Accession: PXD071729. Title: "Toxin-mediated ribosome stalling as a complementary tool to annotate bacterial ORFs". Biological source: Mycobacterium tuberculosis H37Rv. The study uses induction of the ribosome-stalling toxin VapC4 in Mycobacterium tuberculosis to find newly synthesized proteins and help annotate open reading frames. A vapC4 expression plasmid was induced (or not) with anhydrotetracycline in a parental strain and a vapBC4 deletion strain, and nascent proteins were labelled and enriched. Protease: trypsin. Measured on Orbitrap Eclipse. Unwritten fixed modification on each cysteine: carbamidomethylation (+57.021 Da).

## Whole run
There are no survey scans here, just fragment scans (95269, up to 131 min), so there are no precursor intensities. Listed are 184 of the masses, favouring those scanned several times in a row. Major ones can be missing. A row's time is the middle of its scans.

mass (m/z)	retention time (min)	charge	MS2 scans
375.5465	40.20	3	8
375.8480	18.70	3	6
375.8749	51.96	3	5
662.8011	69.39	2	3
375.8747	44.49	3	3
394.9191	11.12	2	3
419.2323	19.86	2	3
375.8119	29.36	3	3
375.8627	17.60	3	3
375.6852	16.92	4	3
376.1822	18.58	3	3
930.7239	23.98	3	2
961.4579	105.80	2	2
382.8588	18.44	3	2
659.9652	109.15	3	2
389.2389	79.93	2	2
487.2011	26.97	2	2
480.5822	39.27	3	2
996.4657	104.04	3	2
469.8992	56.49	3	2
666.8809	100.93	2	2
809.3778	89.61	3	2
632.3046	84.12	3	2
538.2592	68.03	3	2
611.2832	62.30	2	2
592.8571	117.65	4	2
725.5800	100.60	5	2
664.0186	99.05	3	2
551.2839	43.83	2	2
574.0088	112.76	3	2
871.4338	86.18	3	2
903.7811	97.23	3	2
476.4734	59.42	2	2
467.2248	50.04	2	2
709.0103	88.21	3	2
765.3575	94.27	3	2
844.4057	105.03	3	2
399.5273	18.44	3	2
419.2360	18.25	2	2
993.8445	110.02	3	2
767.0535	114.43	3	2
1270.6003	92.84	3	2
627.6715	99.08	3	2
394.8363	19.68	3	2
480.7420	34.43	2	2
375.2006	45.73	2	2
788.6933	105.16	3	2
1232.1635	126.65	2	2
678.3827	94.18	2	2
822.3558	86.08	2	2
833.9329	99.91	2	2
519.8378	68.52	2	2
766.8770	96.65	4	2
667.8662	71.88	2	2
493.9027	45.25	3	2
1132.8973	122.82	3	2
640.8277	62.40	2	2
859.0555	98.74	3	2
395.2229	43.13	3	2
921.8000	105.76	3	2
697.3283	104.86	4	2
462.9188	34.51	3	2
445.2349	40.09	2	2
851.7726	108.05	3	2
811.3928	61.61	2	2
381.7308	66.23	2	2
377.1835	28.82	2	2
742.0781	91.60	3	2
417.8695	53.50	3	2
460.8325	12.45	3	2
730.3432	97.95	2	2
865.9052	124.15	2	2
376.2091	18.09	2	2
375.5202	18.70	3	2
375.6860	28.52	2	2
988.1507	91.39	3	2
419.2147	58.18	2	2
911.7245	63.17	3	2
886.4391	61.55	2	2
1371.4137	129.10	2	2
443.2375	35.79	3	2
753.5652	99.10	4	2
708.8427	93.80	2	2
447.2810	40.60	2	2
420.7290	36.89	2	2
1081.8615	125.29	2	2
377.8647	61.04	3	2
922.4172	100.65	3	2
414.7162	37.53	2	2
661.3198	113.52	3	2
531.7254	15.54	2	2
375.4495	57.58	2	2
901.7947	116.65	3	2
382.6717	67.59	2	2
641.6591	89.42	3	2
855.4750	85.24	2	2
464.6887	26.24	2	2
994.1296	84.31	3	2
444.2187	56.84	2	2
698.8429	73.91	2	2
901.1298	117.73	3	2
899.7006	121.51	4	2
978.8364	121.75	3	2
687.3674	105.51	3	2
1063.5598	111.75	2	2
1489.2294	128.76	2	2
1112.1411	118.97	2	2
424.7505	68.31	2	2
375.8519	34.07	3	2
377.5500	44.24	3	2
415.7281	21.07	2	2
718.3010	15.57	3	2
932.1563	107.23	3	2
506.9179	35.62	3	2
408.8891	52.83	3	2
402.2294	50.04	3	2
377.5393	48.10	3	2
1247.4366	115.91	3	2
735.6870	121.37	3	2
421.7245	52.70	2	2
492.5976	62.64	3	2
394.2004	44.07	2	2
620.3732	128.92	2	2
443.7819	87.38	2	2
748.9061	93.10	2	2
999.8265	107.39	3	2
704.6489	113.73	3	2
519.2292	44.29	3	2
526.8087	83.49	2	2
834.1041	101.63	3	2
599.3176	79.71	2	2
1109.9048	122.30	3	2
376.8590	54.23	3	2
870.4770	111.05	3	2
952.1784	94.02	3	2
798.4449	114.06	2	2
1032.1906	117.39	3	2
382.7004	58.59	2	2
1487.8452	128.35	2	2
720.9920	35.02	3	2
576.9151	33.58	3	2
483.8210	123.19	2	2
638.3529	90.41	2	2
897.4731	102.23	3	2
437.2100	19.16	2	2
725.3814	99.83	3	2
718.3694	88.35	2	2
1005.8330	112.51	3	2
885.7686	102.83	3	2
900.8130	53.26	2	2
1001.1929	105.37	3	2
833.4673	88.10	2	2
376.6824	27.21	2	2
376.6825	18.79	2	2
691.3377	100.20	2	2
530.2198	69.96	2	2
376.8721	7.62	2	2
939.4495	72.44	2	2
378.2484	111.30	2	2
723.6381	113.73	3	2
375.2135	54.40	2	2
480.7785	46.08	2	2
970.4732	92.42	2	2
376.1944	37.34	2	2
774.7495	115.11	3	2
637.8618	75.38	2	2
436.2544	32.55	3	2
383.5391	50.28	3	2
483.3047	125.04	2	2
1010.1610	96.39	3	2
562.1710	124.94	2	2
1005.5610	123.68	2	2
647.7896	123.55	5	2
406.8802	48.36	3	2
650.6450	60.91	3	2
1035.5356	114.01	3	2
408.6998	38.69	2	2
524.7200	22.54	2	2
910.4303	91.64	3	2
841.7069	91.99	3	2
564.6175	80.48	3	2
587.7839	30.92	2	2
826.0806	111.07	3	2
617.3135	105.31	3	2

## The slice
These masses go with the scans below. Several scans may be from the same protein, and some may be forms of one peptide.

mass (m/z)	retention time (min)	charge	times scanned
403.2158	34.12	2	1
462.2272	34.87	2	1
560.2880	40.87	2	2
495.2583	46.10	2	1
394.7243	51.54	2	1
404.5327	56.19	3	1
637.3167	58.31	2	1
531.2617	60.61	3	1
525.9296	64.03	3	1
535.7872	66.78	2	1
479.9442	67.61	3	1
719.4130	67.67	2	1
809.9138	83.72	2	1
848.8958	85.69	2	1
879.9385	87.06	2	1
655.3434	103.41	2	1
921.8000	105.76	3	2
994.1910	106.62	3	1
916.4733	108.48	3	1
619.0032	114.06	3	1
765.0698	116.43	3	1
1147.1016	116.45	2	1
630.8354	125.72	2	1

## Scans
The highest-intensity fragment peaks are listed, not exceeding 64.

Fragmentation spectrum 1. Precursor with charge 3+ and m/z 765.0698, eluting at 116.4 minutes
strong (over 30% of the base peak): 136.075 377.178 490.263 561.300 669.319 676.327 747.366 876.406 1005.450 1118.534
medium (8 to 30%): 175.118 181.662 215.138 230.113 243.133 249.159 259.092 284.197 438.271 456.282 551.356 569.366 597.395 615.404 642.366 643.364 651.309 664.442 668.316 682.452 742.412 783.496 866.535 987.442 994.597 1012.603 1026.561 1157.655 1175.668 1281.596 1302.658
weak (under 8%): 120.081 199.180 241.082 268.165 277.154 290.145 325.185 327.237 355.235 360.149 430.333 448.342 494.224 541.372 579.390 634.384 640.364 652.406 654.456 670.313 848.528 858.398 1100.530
What each peak is:
Y immonium: 136.075
y1: 175.118
internal TL: 215.138
internal TQ: 230.113
internal EE-H2O: 241.082
internal LE: 243.133
internal YL-CO: 249.159
internal EE: 259.092
internal YL: 277.154
b3: 284.197
y2: 290.145
a4: 327.237
b4: 355.235
y3-NH3: 360.149
y3: 377.178
b5-H2O: 438.271
b5: 456.282
y4: 490.263
y9-H2O(2+): 494.224
a6: 541.372
b6-H2O: 551.356
y5: 561.300
b6: 569.366
a7: 654.456
b7-H2O: 664.442
y6: 676.327
b7: 682.452
y7: 747.366
b8: 783.496
y8-H2O: 858.398
b9-H2O: 866.535
y8: 876.406
y9-H2O: 987.442
b10-H2O: 994.597
y9: 1005.450
b10: 1012.603
y10-H2O: 1100.530
y10: 1118.534
b11-H2O: 1157.655
b11: 1175.668
y11: 1281.596
Hits:
  LGIATLLTTQYLEEADALSDR, 0.99
From: Doxorubicin resistance ATP-binding protein DrrA (drrA, P9WQL9)

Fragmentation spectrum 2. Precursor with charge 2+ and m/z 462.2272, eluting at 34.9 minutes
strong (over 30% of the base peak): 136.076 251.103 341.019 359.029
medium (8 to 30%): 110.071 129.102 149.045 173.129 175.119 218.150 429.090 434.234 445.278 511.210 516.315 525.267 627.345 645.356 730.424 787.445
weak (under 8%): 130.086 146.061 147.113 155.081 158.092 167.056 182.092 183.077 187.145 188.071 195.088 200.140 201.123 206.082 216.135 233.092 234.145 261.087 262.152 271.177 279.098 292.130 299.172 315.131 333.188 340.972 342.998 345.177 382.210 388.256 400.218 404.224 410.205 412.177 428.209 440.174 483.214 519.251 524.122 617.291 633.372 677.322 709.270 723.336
What each peak is:
y1-H2O: 129.102
y1-NH3: 130.086
Y immonium: 136.076
y1: 147.113
y2-H2O: 200.140
y2-NH3: 201.123
y2: 218.150
a2: 251.103
b2-H2O: 261.087
b2: 279.098
internal AGGI: 299.172
internal EAGG: 315.131
y4: 388.256
y5: 445.278
y6: 516.315
y7-H2O: 627.345
y7: 645.356
Hits:
  DYEAGGIAK, 0.99
From: Biotin-dependent 3-methylcrotonyl-coenzyme A carboxylase beta1 subunit (accD1, I6YDK7)

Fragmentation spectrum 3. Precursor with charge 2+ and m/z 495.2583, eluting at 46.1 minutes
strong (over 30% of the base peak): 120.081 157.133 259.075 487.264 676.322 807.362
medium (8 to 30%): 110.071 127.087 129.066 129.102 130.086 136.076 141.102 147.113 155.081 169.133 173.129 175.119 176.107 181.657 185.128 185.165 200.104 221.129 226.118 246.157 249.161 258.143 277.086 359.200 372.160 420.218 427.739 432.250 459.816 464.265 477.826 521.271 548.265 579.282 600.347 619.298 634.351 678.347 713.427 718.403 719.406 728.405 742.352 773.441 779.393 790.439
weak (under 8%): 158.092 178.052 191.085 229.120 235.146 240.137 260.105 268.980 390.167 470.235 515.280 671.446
What each peak is:
y1-NH3: 158.092
y1: 175.119
internal PAG: 226.118
b2-H2O: 259.075
b2: 277.086
b3-H2O: 372.160
b3: 390.167
y5-NH3: 470.235
y5: 487.264
y6: 600.347
y7: 713.427
Hits:
  EM(+15.99)LIPAGSR, 0.75
From: NAD kinase (ppnK, P9WHV7), if the peptide is right

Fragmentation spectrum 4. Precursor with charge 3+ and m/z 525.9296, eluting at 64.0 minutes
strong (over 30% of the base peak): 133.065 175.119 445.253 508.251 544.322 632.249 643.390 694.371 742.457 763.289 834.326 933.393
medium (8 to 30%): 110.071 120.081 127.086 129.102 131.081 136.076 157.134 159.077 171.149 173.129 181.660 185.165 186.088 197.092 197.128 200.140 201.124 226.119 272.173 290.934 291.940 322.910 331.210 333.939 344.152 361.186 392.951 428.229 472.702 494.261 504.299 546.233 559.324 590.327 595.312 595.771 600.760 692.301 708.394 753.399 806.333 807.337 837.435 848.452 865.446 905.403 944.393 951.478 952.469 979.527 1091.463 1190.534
What each peak is:
y1: 175.119
y3: 331.210
y4-NH3: 428.229
y4: 445.253
y5: 544.322
b5: 632.249
y6: 643.390
y7: 742.457
b6: 763.289
a7: 806.333
b7: 834.326
a8: 905.403
b8: 933.393
Hits:
  MRNDDMAVVVNGVR, 0.99
From: Doxorubicin resistance ATP-binding protein DrrA (drrA, P9WQL9)
Likely co-fragmented peptide: SANIVFHDCDLER/3 at m/z 525.91, with b2 159.077, y5 692.301, y6 807.337, y7 944.393, y8 1091.463, y9 1190.534

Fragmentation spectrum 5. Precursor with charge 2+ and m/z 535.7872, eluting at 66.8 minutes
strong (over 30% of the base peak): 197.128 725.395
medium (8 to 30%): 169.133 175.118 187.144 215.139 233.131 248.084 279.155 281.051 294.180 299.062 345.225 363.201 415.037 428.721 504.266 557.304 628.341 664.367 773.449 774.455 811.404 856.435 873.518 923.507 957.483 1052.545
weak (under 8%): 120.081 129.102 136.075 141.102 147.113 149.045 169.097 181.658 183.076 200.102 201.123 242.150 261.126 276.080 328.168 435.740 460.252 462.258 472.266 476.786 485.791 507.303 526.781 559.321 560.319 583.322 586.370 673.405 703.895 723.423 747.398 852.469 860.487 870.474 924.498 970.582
What each peak is:
internal PA-CO: 141.102
internal PA: 169.097
y1: 175.118
a2: 187.144
b2-H2O: 197.128
b2: 215.139
y5(2+): 279.155
b3-H2O: 328.168
y3: 345.225
y7(2+): 363.201
y8(2+): 428.721
y4: 460.252
precursor-H2O(2+): 526.781
y5: 557.304
y6: 628.341
y7: 725.395
y8: 856.435
y9: 957.483
Hits:
  ITMPAPDGIR, 0.99
From: Doxorubicin resistance ATP-binding protein DrrA (drrA, P9WQL9)
Likely co-fragmented peptide: AQAGLLEAEHQAIVR/3 at m/z 535.96, with b2 200.102, y5 586.370, y6 723.423, y7 852.469, y8 923.507, y9 1052.545

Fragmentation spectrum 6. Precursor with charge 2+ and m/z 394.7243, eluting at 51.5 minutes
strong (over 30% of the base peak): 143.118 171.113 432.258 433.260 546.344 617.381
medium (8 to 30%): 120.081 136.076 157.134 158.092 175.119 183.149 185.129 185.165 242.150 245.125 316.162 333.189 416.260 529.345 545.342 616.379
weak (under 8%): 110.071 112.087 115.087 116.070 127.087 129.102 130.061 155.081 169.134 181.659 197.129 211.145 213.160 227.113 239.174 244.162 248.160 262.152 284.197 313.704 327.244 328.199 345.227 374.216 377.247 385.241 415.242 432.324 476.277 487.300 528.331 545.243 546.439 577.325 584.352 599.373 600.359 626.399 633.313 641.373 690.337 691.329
What each peak is:
R-NH3 immonium: 112.087
F immonium: 120.081
y1-NH3: 158.092
y1: 175.119
y3: 374.216
y4: 487.300
y5: 584.352
y6: 641.373
Hits:
  FGPLQAR, 0.90
From: Thiamine-phosphate synthase (thiE, P9WG75)
Likely co-fragmented peptide: GLAIVASR/2 at m/z 393.75, with b2 171.113, b3 242.150, y2 262.152, y3 333.189, y4 432.258, y5 545.342, y6 616.379

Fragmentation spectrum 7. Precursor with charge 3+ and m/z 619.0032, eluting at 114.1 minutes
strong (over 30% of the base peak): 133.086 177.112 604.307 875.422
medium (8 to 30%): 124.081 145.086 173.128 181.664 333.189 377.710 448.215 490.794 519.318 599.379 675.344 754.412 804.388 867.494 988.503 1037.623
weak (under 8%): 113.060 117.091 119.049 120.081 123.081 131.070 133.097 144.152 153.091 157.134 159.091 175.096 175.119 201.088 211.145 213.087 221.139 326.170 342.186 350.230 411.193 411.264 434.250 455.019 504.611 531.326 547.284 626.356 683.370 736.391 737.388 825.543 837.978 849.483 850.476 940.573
What each peak is:
y1: 175.119
y3: 333.189
b4-NH3: 411.193
y4: 448.215
y5: 547.284
y6: 604.307
y7: 675.344
b7: 683.370
b8-H2O: 736.391
b8-NH3: 737.388
b8: 754.412
y8: 804.388
b9-H2O: 849.483
b9-NH3: 850.476
b9: 867.494
y9: 875.422
y10: 988.503
Hits:
  QAIDLAAALLAEAGVDSAR, 0.99
From: Release factor glutamine methyltransferase (prmC, P9WHV3)

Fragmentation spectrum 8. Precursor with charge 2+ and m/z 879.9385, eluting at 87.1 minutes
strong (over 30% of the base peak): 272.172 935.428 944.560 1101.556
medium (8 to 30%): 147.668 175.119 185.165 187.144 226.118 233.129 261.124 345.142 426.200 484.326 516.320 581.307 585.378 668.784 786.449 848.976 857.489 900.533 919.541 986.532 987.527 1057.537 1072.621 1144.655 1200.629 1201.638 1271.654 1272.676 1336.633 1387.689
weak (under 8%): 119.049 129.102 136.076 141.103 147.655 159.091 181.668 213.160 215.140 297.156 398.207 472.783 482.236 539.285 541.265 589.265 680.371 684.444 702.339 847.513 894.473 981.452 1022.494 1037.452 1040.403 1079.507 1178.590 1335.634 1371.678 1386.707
What each peak is:
Y immonium: 136.076
y1: 175.119
a2: 233.129
b2: 261.124
y2: 272.172
internal PQA: 297.156
internal PQAE: 426.200
internal PQAEL: 539.285
y5: 581.307
b5: 589.265
y6: 680.371
b6: 702.339
y8: 894.473
y9: 1057.537
b9: 1079.507
b10: 1178.590
Hits:
  YPQAELYDVVPPDPR, 0.99
From: Biotin-dependent 3-methylcrotonyl-coenzyme A carboxylase beta1 subunit (accD1, I6YDK7)

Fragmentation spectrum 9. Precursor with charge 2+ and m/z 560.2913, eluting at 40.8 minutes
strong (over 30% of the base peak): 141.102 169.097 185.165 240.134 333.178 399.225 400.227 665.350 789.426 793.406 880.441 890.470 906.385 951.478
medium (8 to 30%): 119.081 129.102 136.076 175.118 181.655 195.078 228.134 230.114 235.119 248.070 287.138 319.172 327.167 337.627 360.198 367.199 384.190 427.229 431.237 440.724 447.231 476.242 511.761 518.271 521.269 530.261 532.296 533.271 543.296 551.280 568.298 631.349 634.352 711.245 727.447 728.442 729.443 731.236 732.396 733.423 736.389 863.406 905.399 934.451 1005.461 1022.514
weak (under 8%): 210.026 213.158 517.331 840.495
What each peak is:
a2: 141.102
b2: 169.097
y1: 175.118
internal AAS: 230.114
internal PH: 235.119
b3: 240.134
internal AASG: 287.138
b4: 327.167
y7(2+): 333.178
y4: 360.198
b5: 384.190
y5: 431.237
y10(2+): 440.724
y11(2+): 476.242
y12(2+): 511.761
precursor-H2O(2+): 551.280
y6: 568.298
y7: 665.350
y8: 736.389
y9: 793.406
y10-NH3: 863.406
y10: 880.441
y11-NH3: 934.451
y11: 951.478
y12: 1022.514
Hits:
  PAASGAPHAAGGR, 0.90
From: Bacterioferritin BfrB (bfrB, P9WNE5)

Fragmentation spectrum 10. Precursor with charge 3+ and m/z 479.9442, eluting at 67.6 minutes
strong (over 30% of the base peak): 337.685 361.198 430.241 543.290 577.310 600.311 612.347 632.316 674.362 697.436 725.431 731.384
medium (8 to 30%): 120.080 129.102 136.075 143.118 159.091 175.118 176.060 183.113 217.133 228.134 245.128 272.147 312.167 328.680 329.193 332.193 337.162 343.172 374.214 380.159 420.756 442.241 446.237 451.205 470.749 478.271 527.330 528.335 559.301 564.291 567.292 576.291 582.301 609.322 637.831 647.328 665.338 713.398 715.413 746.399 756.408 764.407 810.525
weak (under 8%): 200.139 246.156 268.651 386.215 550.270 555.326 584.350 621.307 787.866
What each peak is:
y1-H2O: 129.102
y6(2+): 272.147
y4: 332.193
b3: 343.172
b4: 442.241
y5: 446.237
a5: 527.330
y6: 543.290
b5: 555.326
a6: 584.350
y7: 600.311
b6: 612.347
a7: 697.436
y8: 713.398
b7: 725.431
Hits:
  RGEVIGLLGPNGAGK, 0.99
From: Doxorubicin resistance ATP-binding protein DrrA (drrA, P9WQL9)
Likely co-fragmented peptide: AAGHNITVPFTPGR/3 at m/z 479.93, with y1 175.118, y3 329.193, b4 337.162, y4 430.241, b5 451.205, b6 564.291, y5 577.310, b7 665.338, y6 674.362, b8 764.407

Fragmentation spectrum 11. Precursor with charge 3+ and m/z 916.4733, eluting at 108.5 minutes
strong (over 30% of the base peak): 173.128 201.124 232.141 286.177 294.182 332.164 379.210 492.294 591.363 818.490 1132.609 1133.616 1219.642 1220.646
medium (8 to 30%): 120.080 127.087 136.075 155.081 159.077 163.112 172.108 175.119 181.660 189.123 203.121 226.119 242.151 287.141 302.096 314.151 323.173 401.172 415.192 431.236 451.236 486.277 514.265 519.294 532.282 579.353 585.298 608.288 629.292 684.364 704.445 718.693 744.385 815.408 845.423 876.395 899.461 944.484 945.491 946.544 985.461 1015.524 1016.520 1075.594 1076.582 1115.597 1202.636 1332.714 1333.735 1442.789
What each peak is:
F immonium: 120.080
internal TG: 159.077
a2: 173.128
y1: 175.119
b2: 201.124
y2: 232.141
internal DDA: 302.096
b3-H2O: 314.151
b3: 332.164
y3: 379.210
internal TGQQ: 415.192
b4: 431.236
y4: 492.294
b5-H2O: 514.265
b5: 532.282
y5: 591.363
y6: 704.445
y7: 818.490
b8: 845.423
b9: 944.484
y8: 946.544
b10: 1015.524
y9: 1075.594
y10-NH3: 1115.597
y10: 1132.609
y10 isotope: 1133.616
y11: 1219.642
y11 isotope: 1220.646
y12: 1332.714
Hits:
  SIMVTGQQVAVDDALSGEQNLVLFGR, 0.99
From: Doxorubicin resistance ATP-binding protein DrrA (drrA, P9WQL9)

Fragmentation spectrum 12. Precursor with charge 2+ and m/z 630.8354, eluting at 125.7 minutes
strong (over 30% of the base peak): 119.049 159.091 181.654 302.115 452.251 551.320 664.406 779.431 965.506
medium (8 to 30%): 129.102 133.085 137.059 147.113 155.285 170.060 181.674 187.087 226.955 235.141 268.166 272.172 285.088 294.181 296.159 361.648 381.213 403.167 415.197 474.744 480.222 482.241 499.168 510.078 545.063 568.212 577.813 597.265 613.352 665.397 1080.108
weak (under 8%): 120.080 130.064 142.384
What each peak is:
F immonium: 120.080
y1-H2O: 129.102
y1: 147.113
W immonium: 159.091
a3: 268.166
y2: 294.181
b3: 296.159
internal WD: 302.115
y3: 381.213
internal IWD: 415.197
y4: 452.251
y8-NH3(2+): 474.744
b4: 482.241
y5: 551.320
b5: 597.265
y6: 664.406
y7: 779.431
y8: 965.506
Hits:
  (-17.03)-QAIWDLVASFK, 0.99
From: Doxorubicin resistance ATP-binding protein DrrA (drrA, P9WQL9)

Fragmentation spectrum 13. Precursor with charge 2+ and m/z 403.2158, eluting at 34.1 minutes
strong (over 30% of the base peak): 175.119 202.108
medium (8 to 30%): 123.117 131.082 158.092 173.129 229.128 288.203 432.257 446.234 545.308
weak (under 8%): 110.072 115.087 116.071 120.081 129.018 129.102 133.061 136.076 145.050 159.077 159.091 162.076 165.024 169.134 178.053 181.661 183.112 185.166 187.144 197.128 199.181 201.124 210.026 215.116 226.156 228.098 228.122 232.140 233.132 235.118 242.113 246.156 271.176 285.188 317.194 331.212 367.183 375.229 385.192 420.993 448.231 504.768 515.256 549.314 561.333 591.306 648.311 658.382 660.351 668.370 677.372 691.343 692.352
What each peak is:
y1-NH3: 158.092
y1: 175.119
b2-CH4SO: 197.128
y2-NH3: 229.128
a2: 233.132
y2: 246.156
y3: 317.194
y4: 446.234
y5: 545.308
y6: 658.382
Hits:
  M(+15.99)LVEAAR, 0.99
From: Doxorubicin resistance ATP-binding protein DrrA (drrA, P9WQL9)

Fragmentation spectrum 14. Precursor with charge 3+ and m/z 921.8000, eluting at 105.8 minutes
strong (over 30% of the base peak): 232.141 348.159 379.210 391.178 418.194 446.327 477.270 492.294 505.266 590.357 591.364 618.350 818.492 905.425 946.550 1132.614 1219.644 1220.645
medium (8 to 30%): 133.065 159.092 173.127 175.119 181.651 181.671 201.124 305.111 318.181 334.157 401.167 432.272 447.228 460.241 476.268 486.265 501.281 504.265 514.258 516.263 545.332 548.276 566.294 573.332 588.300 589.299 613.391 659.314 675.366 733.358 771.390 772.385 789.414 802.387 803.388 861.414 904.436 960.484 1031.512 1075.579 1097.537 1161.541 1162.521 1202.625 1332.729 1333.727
Compared with scan 11, this peptide measures about 15.98 Da heavier. Recurring here: that scan's y3, y4, y5, y7, y8, y10, y11 and y12. Shifted by that mass: scan 11's b5 to 548.276, b8 to 861.414, b9 to 960.484, b10 to 1031.512.
What each peak is:
a2: 173.127
y1: 175.119
b2: 201.124
y2: 232.141
internal LFG: 318.181
b3: 348.159
y3: 379.210
internal AVDD: 401.167
b4: 447.228
y4: 492.294
b5: 548.276
y5: 591.364
b7: 733.358
y7: 818.492
b8: 861.414
y8: 946.550
b9: 960.484
b10: 1031.512
y10: 1132.614
y11-NH3: 1202.625
y11: 1219.644
y11 isotope: 1220.645
y12: 1332.729
y12 isotope: 1333.727
Hits:
  SIM(+15.99)VTGQQVAVDDALSGEQNLVLFGR, 0.90
From: Doxorubicin resistance ATP-binding protein DrrA (drrA, P9WQL9)

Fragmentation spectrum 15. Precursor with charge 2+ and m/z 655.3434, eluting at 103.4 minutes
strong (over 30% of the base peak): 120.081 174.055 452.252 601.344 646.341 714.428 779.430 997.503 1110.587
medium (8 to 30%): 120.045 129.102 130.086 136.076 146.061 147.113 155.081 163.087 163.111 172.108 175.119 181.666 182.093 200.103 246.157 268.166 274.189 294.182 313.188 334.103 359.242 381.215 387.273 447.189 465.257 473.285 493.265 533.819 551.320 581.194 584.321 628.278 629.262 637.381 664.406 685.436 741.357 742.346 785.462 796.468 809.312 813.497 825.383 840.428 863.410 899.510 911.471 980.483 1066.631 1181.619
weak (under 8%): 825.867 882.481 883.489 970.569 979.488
Compared with scan 12, this peptide measures about 49.02 Da heavier. The peaks in common include that scan's y1, y2, y3, y4, y5, y6 and y7.
What each peak is:
F immonium: 120.081
y1-H2O: 129.102
y1-NH3: 130.086
y1: 147.113
a2: 172.108
b2-H2O: 182.093
b2: 200.103
y2: 294.182
b3: 313.188
internal W(+31.99)D: 334.103
y3: 381.215
internal IW(+31.99)D: 447.189
y4: 452.252
y5: 551.320
b5-H2O: 628.278
b5-NH3: 629.262
precursor-H2O(2+): 646.341
y6: 664.406
b6-H2O: 741.357
b6-NH3: 742.346
y7: 779.430
b7-H2O: 840.428
b8-H2O: 911.471
y8-H2O: 979.488
y8-NH3: 980.483
y8: 997.503
y9: 1110.587
y10: 1181.619
Hits:
  QAIW(+31.99)DLVASFK, 0.90
From: Doxorubicin resistance ATP-binding protein DrrA (drrA, P9WQL9)

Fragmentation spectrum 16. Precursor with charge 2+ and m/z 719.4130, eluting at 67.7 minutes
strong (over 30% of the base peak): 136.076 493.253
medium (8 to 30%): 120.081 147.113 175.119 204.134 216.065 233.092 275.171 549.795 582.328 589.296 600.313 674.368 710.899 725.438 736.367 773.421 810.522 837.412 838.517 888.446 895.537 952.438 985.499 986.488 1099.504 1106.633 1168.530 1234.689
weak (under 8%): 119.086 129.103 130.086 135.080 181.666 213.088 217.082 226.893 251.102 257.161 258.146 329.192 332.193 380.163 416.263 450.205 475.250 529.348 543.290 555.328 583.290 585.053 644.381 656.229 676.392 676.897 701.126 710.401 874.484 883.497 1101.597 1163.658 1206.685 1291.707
Same neutral mass as scan 10, in a different charge state and at about the same time. Recurring here: that scan's b5, b7, y4, y6 and y7.
What each peak is:
y1-H2O: 129.103
y1-NH3: 130.086
y1: 147.113
y2: 204.134
y3-H2O: 257.161
y3-NH3: 258.146
y3: 275.171
y4: 332.193
y6: 543.290
b5: 555.328
b12(2+): 582.328
y7-NH3: 583.290
y7: 600.313
precursor-H2O(2+): 710.401
precursor-NH3(2+): 710.899
b7: 725.438
a8: 810.522
b8: 838.517
y10: 883.497
b9: 895.537
b11: 1106.633
b12: 1163.658
y13-H2O: 1206.685
b13: 1234.689
b14: 1291.707
Hits:
  RGEVIGLLGPNGAGK, 0.99
From: Doxorubicin resistance ATP-binding protein DrrA (drrA, P9WQL9)

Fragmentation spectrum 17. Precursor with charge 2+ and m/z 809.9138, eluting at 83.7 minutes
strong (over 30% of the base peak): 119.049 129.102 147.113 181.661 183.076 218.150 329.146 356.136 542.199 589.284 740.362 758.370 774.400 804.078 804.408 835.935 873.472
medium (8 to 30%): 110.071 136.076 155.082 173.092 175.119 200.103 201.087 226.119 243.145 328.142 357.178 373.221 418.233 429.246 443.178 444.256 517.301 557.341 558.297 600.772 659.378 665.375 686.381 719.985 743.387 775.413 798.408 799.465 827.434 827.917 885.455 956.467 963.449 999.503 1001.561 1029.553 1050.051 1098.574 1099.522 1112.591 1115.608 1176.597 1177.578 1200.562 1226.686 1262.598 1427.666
What each peak is: no assignments
Hits: not identified
A peptide near this m/z would explain some peaks: EAEGGSKVPEDTLNKVDAAVAEAK/3 at m/z 810.08, with y1 147.113, b2 201.087, y2 218.150, y4 418.233, y5 517.301, b8 758.370, y8 774.400, y9 873.472, y10 1001.561, y11 1115.608, b14 1427.666

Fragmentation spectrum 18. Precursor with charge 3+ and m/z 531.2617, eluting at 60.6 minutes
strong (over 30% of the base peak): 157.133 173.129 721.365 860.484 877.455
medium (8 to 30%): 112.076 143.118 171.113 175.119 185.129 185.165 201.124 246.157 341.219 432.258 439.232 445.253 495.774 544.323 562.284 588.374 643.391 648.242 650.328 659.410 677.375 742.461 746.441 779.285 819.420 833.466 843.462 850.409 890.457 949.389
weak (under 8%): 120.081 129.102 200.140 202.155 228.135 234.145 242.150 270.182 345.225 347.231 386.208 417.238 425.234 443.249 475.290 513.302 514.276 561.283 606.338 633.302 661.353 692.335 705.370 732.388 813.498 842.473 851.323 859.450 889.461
Against scan 4, the neutral mass is about 16.00 Da heavier. The peaks in common include that scan's y1, y4, y5, y6 and y7. Shifted by that mass: scan 4's b5 to 648.242, b6 to 779.285, b8 to 949.389.
What each peak is:
y1: 175.119
y4: 445.253
y5: 544.323
y6: 643.391
b5: 648.242
y7: 742.461
b6: 779.285
y8: 813.498
b8: 949.389
Hits:
  M(+15.99)RNDDMAVVVNGVR, 0.85
From: Doxorubicin resistance ATP-binding protein DrrA (drrA, P9WQL9)
Likely co-fragmented peptide: SINSALQLSK/2 at m/z 530.80, with b2 201.124, y2 234.145, y3 347.231, y4 475.290, y5 588.374, y6 659.410, y7 746.441, y8 860.484

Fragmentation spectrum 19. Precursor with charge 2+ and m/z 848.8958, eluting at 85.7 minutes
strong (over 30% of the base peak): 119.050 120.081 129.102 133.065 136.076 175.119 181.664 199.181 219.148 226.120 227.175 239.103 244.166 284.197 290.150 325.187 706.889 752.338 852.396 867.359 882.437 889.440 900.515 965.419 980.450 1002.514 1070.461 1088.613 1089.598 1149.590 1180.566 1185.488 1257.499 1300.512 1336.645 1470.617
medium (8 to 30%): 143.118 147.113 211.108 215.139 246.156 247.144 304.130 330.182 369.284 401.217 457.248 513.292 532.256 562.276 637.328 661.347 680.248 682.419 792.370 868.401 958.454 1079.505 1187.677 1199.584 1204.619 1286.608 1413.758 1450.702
What each peak is:
Y immonium: 136.076
y1: 175.119
a2: 199.181
b2: 227.175
y2: 246.156
b3: 284.197
y5: 637.328
y7: 868.401
y8-H2O: 965.419
y9: 1070.461
y10: 1185.488
y11: 1300.512
y13: 1470.617
Hits:
  IIGIDDSDCALDYAR, 0.99
From: Release factor glutamine methyltransferase (prmC, P9WHV3)

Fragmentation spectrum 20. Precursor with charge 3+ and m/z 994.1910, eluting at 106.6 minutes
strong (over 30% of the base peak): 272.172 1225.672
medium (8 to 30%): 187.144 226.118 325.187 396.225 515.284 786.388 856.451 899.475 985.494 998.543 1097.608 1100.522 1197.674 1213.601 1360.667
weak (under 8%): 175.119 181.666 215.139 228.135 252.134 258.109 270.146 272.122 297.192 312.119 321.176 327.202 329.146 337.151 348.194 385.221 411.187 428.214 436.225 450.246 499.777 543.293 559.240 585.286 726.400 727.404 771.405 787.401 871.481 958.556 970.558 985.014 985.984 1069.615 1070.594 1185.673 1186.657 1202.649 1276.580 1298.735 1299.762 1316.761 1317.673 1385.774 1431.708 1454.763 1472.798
What each peak is:
y1: 175.119
internal QP: 226.118
internal VQ: 228.135
y5-H2O(2+): 270.146
y2: 272.172
internal VQP: 325.187
internal VVQ: 327.202
b3: 385.221
internal PQVA: 396.225
b8(2+): 450.246
b9(2+): 499.777
internal PQVAF: 543.293
internal PTTGLD: 585.286
b7: 786.388
y8: 856.451
a8: 871.481
b8: 899.475
y9: 985.494
b9: 998.543
a10: 1069.615
b10: 1097.608
y10: 1100.522
a11: 1197.674
y11: 1213.601
b11: 1225.672
y12: 1360.667
y13: 1431.708
Hits:
  RIDIACGLVVQPQVAFLDEPTTGLDPR, 0.99
From: Doxorubicin resistance ATP-binding protein DrrA (drrA, P9WQL9)

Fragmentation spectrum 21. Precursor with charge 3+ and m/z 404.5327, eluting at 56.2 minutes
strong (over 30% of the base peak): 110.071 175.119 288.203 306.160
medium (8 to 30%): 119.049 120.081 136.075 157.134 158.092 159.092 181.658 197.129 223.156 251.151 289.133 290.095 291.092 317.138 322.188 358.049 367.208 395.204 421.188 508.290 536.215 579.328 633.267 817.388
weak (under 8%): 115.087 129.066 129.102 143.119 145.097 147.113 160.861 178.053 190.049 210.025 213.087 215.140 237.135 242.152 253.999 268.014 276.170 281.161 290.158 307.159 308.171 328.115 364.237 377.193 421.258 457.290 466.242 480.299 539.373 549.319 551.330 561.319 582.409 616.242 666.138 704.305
What each peak is:
H immonium: 110.071
y1-NH3: 158.092
y1: 175.119
internal PD: 213.087
internal LH-CO: 223.156
internal LH: 251.151
b6-H2O(2+): 281.161
y2-NH3: 289.133
y2: 306.160
y5(2+): 317.138
internal HLA: 322.188
internal PDD: 328.115
internal LHL: 364.237
a4: 367.208
b4-H2O: 377.193
b4: 395.204
y3: 421.188
b5: 508.290
y4: 536.215
a6: 551.330
b6-H2O: 561.319
b6: 579.328
y5-NH3: 616.242
y5: 633.267
y6: 704.305
y7: 817.388
Hits:
  GSLHLAPDDMR, 0.99
From: NAD kinase (ppnK, P9WHV7)

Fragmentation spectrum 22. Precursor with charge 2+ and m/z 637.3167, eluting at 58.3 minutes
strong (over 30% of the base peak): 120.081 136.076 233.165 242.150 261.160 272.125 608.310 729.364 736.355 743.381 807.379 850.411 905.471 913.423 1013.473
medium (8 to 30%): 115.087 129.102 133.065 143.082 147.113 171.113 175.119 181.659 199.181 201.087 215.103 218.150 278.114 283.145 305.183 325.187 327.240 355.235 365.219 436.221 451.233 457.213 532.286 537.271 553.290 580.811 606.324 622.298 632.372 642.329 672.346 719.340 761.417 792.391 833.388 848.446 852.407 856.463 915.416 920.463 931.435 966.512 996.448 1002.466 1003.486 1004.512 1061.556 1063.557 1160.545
What each peak is:
F immonium: 120.081
y1-H2O: 129.102
Y immonium: 136.076
y1: 147.113
y2: 218.150
a2: 233.165
b2: 261.160
y3: 305.183
y4: 436.221
y5: 537.271
y6: 608.310
y8-NH3: 833.388
y8: 850.411
y9-NH3: 996.448
y9: 1013.473
y10: 1160.545
Hits:
  IFYNQATMSAK, 0.99
From: Biotin-dependent 3-methylcrotonyl-coenzyme A carboxylase beta1 subunit (accD1, I6YDK7)

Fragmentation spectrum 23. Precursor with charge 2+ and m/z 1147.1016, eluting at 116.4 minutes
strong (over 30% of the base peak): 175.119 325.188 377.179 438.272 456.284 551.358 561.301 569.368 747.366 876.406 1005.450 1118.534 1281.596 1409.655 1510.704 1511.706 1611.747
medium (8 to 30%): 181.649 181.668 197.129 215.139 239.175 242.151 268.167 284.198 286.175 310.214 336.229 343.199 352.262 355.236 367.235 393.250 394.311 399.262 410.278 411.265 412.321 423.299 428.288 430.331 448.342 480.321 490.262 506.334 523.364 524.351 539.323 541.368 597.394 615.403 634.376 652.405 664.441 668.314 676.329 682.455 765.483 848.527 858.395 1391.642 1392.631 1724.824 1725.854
The same neutral mass as scan 1, at another charge and at about the same time. The peaks in common include scan 1's y4, y5, y6, y7, y8, y9, y10 and y11.
What each peak is:
y1: 175.119
internal TL-H2O: 197.129
internal TL: 215.139
internal GIA: 242.151
internal IAT-H2O: 268.167
b3: 284.198
internal IAT: 286.175
internal GIAT: 343.199
b4: 355.236
y3: 377.179
internal IATL: 399.262
a5: 428.288
b5-H2O: 438.272
b5: 456.284
y4: 490.262
a6: 541.368
b6-H2O: 551.358
y5: 561.301
b6: 569.368
b7-H2O: 664.441
y6: 676.329
b7: 682.455
y7: 747.366
b8-H2O: 765.483
y8-H2O: 858.395
y8: 876.406
y9: 1005.450
y10: 1118.534
y11: 1281.596
y12-H2O: 1391.642
y12-NH3: 1392.631
y12: 1409.655
y13: 1510.704
y13 isotope: 1511.706
y14: 1611.747
y15: 1724.824
Hits:
  LGIATLLTTQYLEEADALSDR, 0.99
From: Doxorubicin resistance ATP-binding protein DrrA (drrA, P9WQL9)

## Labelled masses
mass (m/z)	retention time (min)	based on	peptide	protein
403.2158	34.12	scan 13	M(+15.99)LVEAAR	drrA
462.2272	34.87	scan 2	DYEAGGIAK	accD1
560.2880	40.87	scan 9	PAASGAPHAAGGR	bfrB
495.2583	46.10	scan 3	EM(+15.99)LIPAGSR (uncertain)	ppnK, if the peptide is right
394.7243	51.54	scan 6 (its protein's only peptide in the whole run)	FGPLQAR	thiE (rests on one peptide)
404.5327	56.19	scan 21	GSLHLAPDDMR	ppnK
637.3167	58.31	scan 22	IFYNQATMSAK	accD1
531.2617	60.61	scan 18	M(+15.99)RNDDMAVVVNGVR	drrA
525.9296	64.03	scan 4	MRNDDMAVVVNGVR	drrA
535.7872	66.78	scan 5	ITMPAPDGIR	drrA
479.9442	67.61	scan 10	RGEVIGLLGPNGAGK	drrA
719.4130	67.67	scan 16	RGEVIGLLGPNGAGK	drrA
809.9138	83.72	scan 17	no label	-
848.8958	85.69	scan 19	IIGIDDSDCALDYAR	prmC
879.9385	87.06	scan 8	YPQAELYDVVPPDPR	accD1
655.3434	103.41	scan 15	QAIW(+31.99)DLVASFK	drrA
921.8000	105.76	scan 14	SIM(+15.99)VTGQQVAVDDALSGEQNLVLFGR	drrA
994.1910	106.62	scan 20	RIDIACGLVVQPQVAFLDEPTTGLDPR	drrA
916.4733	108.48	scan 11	SIMVTGQQVAVDDALSGEQNLVLFGR	drrA
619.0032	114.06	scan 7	QAIDLAAALLAEAGVDSAR	prmC
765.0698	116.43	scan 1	LGIATLLTTQYLEEADALSDR	drrA
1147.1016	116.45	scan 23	LGIATLLTTQYLEEADALSDR	drrA
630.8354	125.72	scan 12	(-17.03)-QAIWDLVASFK	drrA

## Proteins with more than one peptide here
- Scans 1, 4, 5, 10, 11, 12, 13, 14, 15, 16, 18, 20 and 23: 8 peptides of Doxorubicin resistance ATP-binding protein DrrA (drrA, P9WQL9). These scans cover residues 1-14, 34-48, 83-108, 148-174, 177-187, 189-209 and 272-288 of its 331 residues.
- Scans 2, 8 and 22: 3 peptides of Biotin-dependent 3-methylcrotonyl-coenzyme A carboxylase beta1 subunit (accD1, I6YDK7). These scans cover residues 160-170, 278-292 and 378-386 of its 529 residues.
- Scans 7 and 19: 2 peptides of Release factor glutamine methyltransferase (prmC, P9WHV3). These scans cover residues 5-23 and 140-154 of its 304 residues.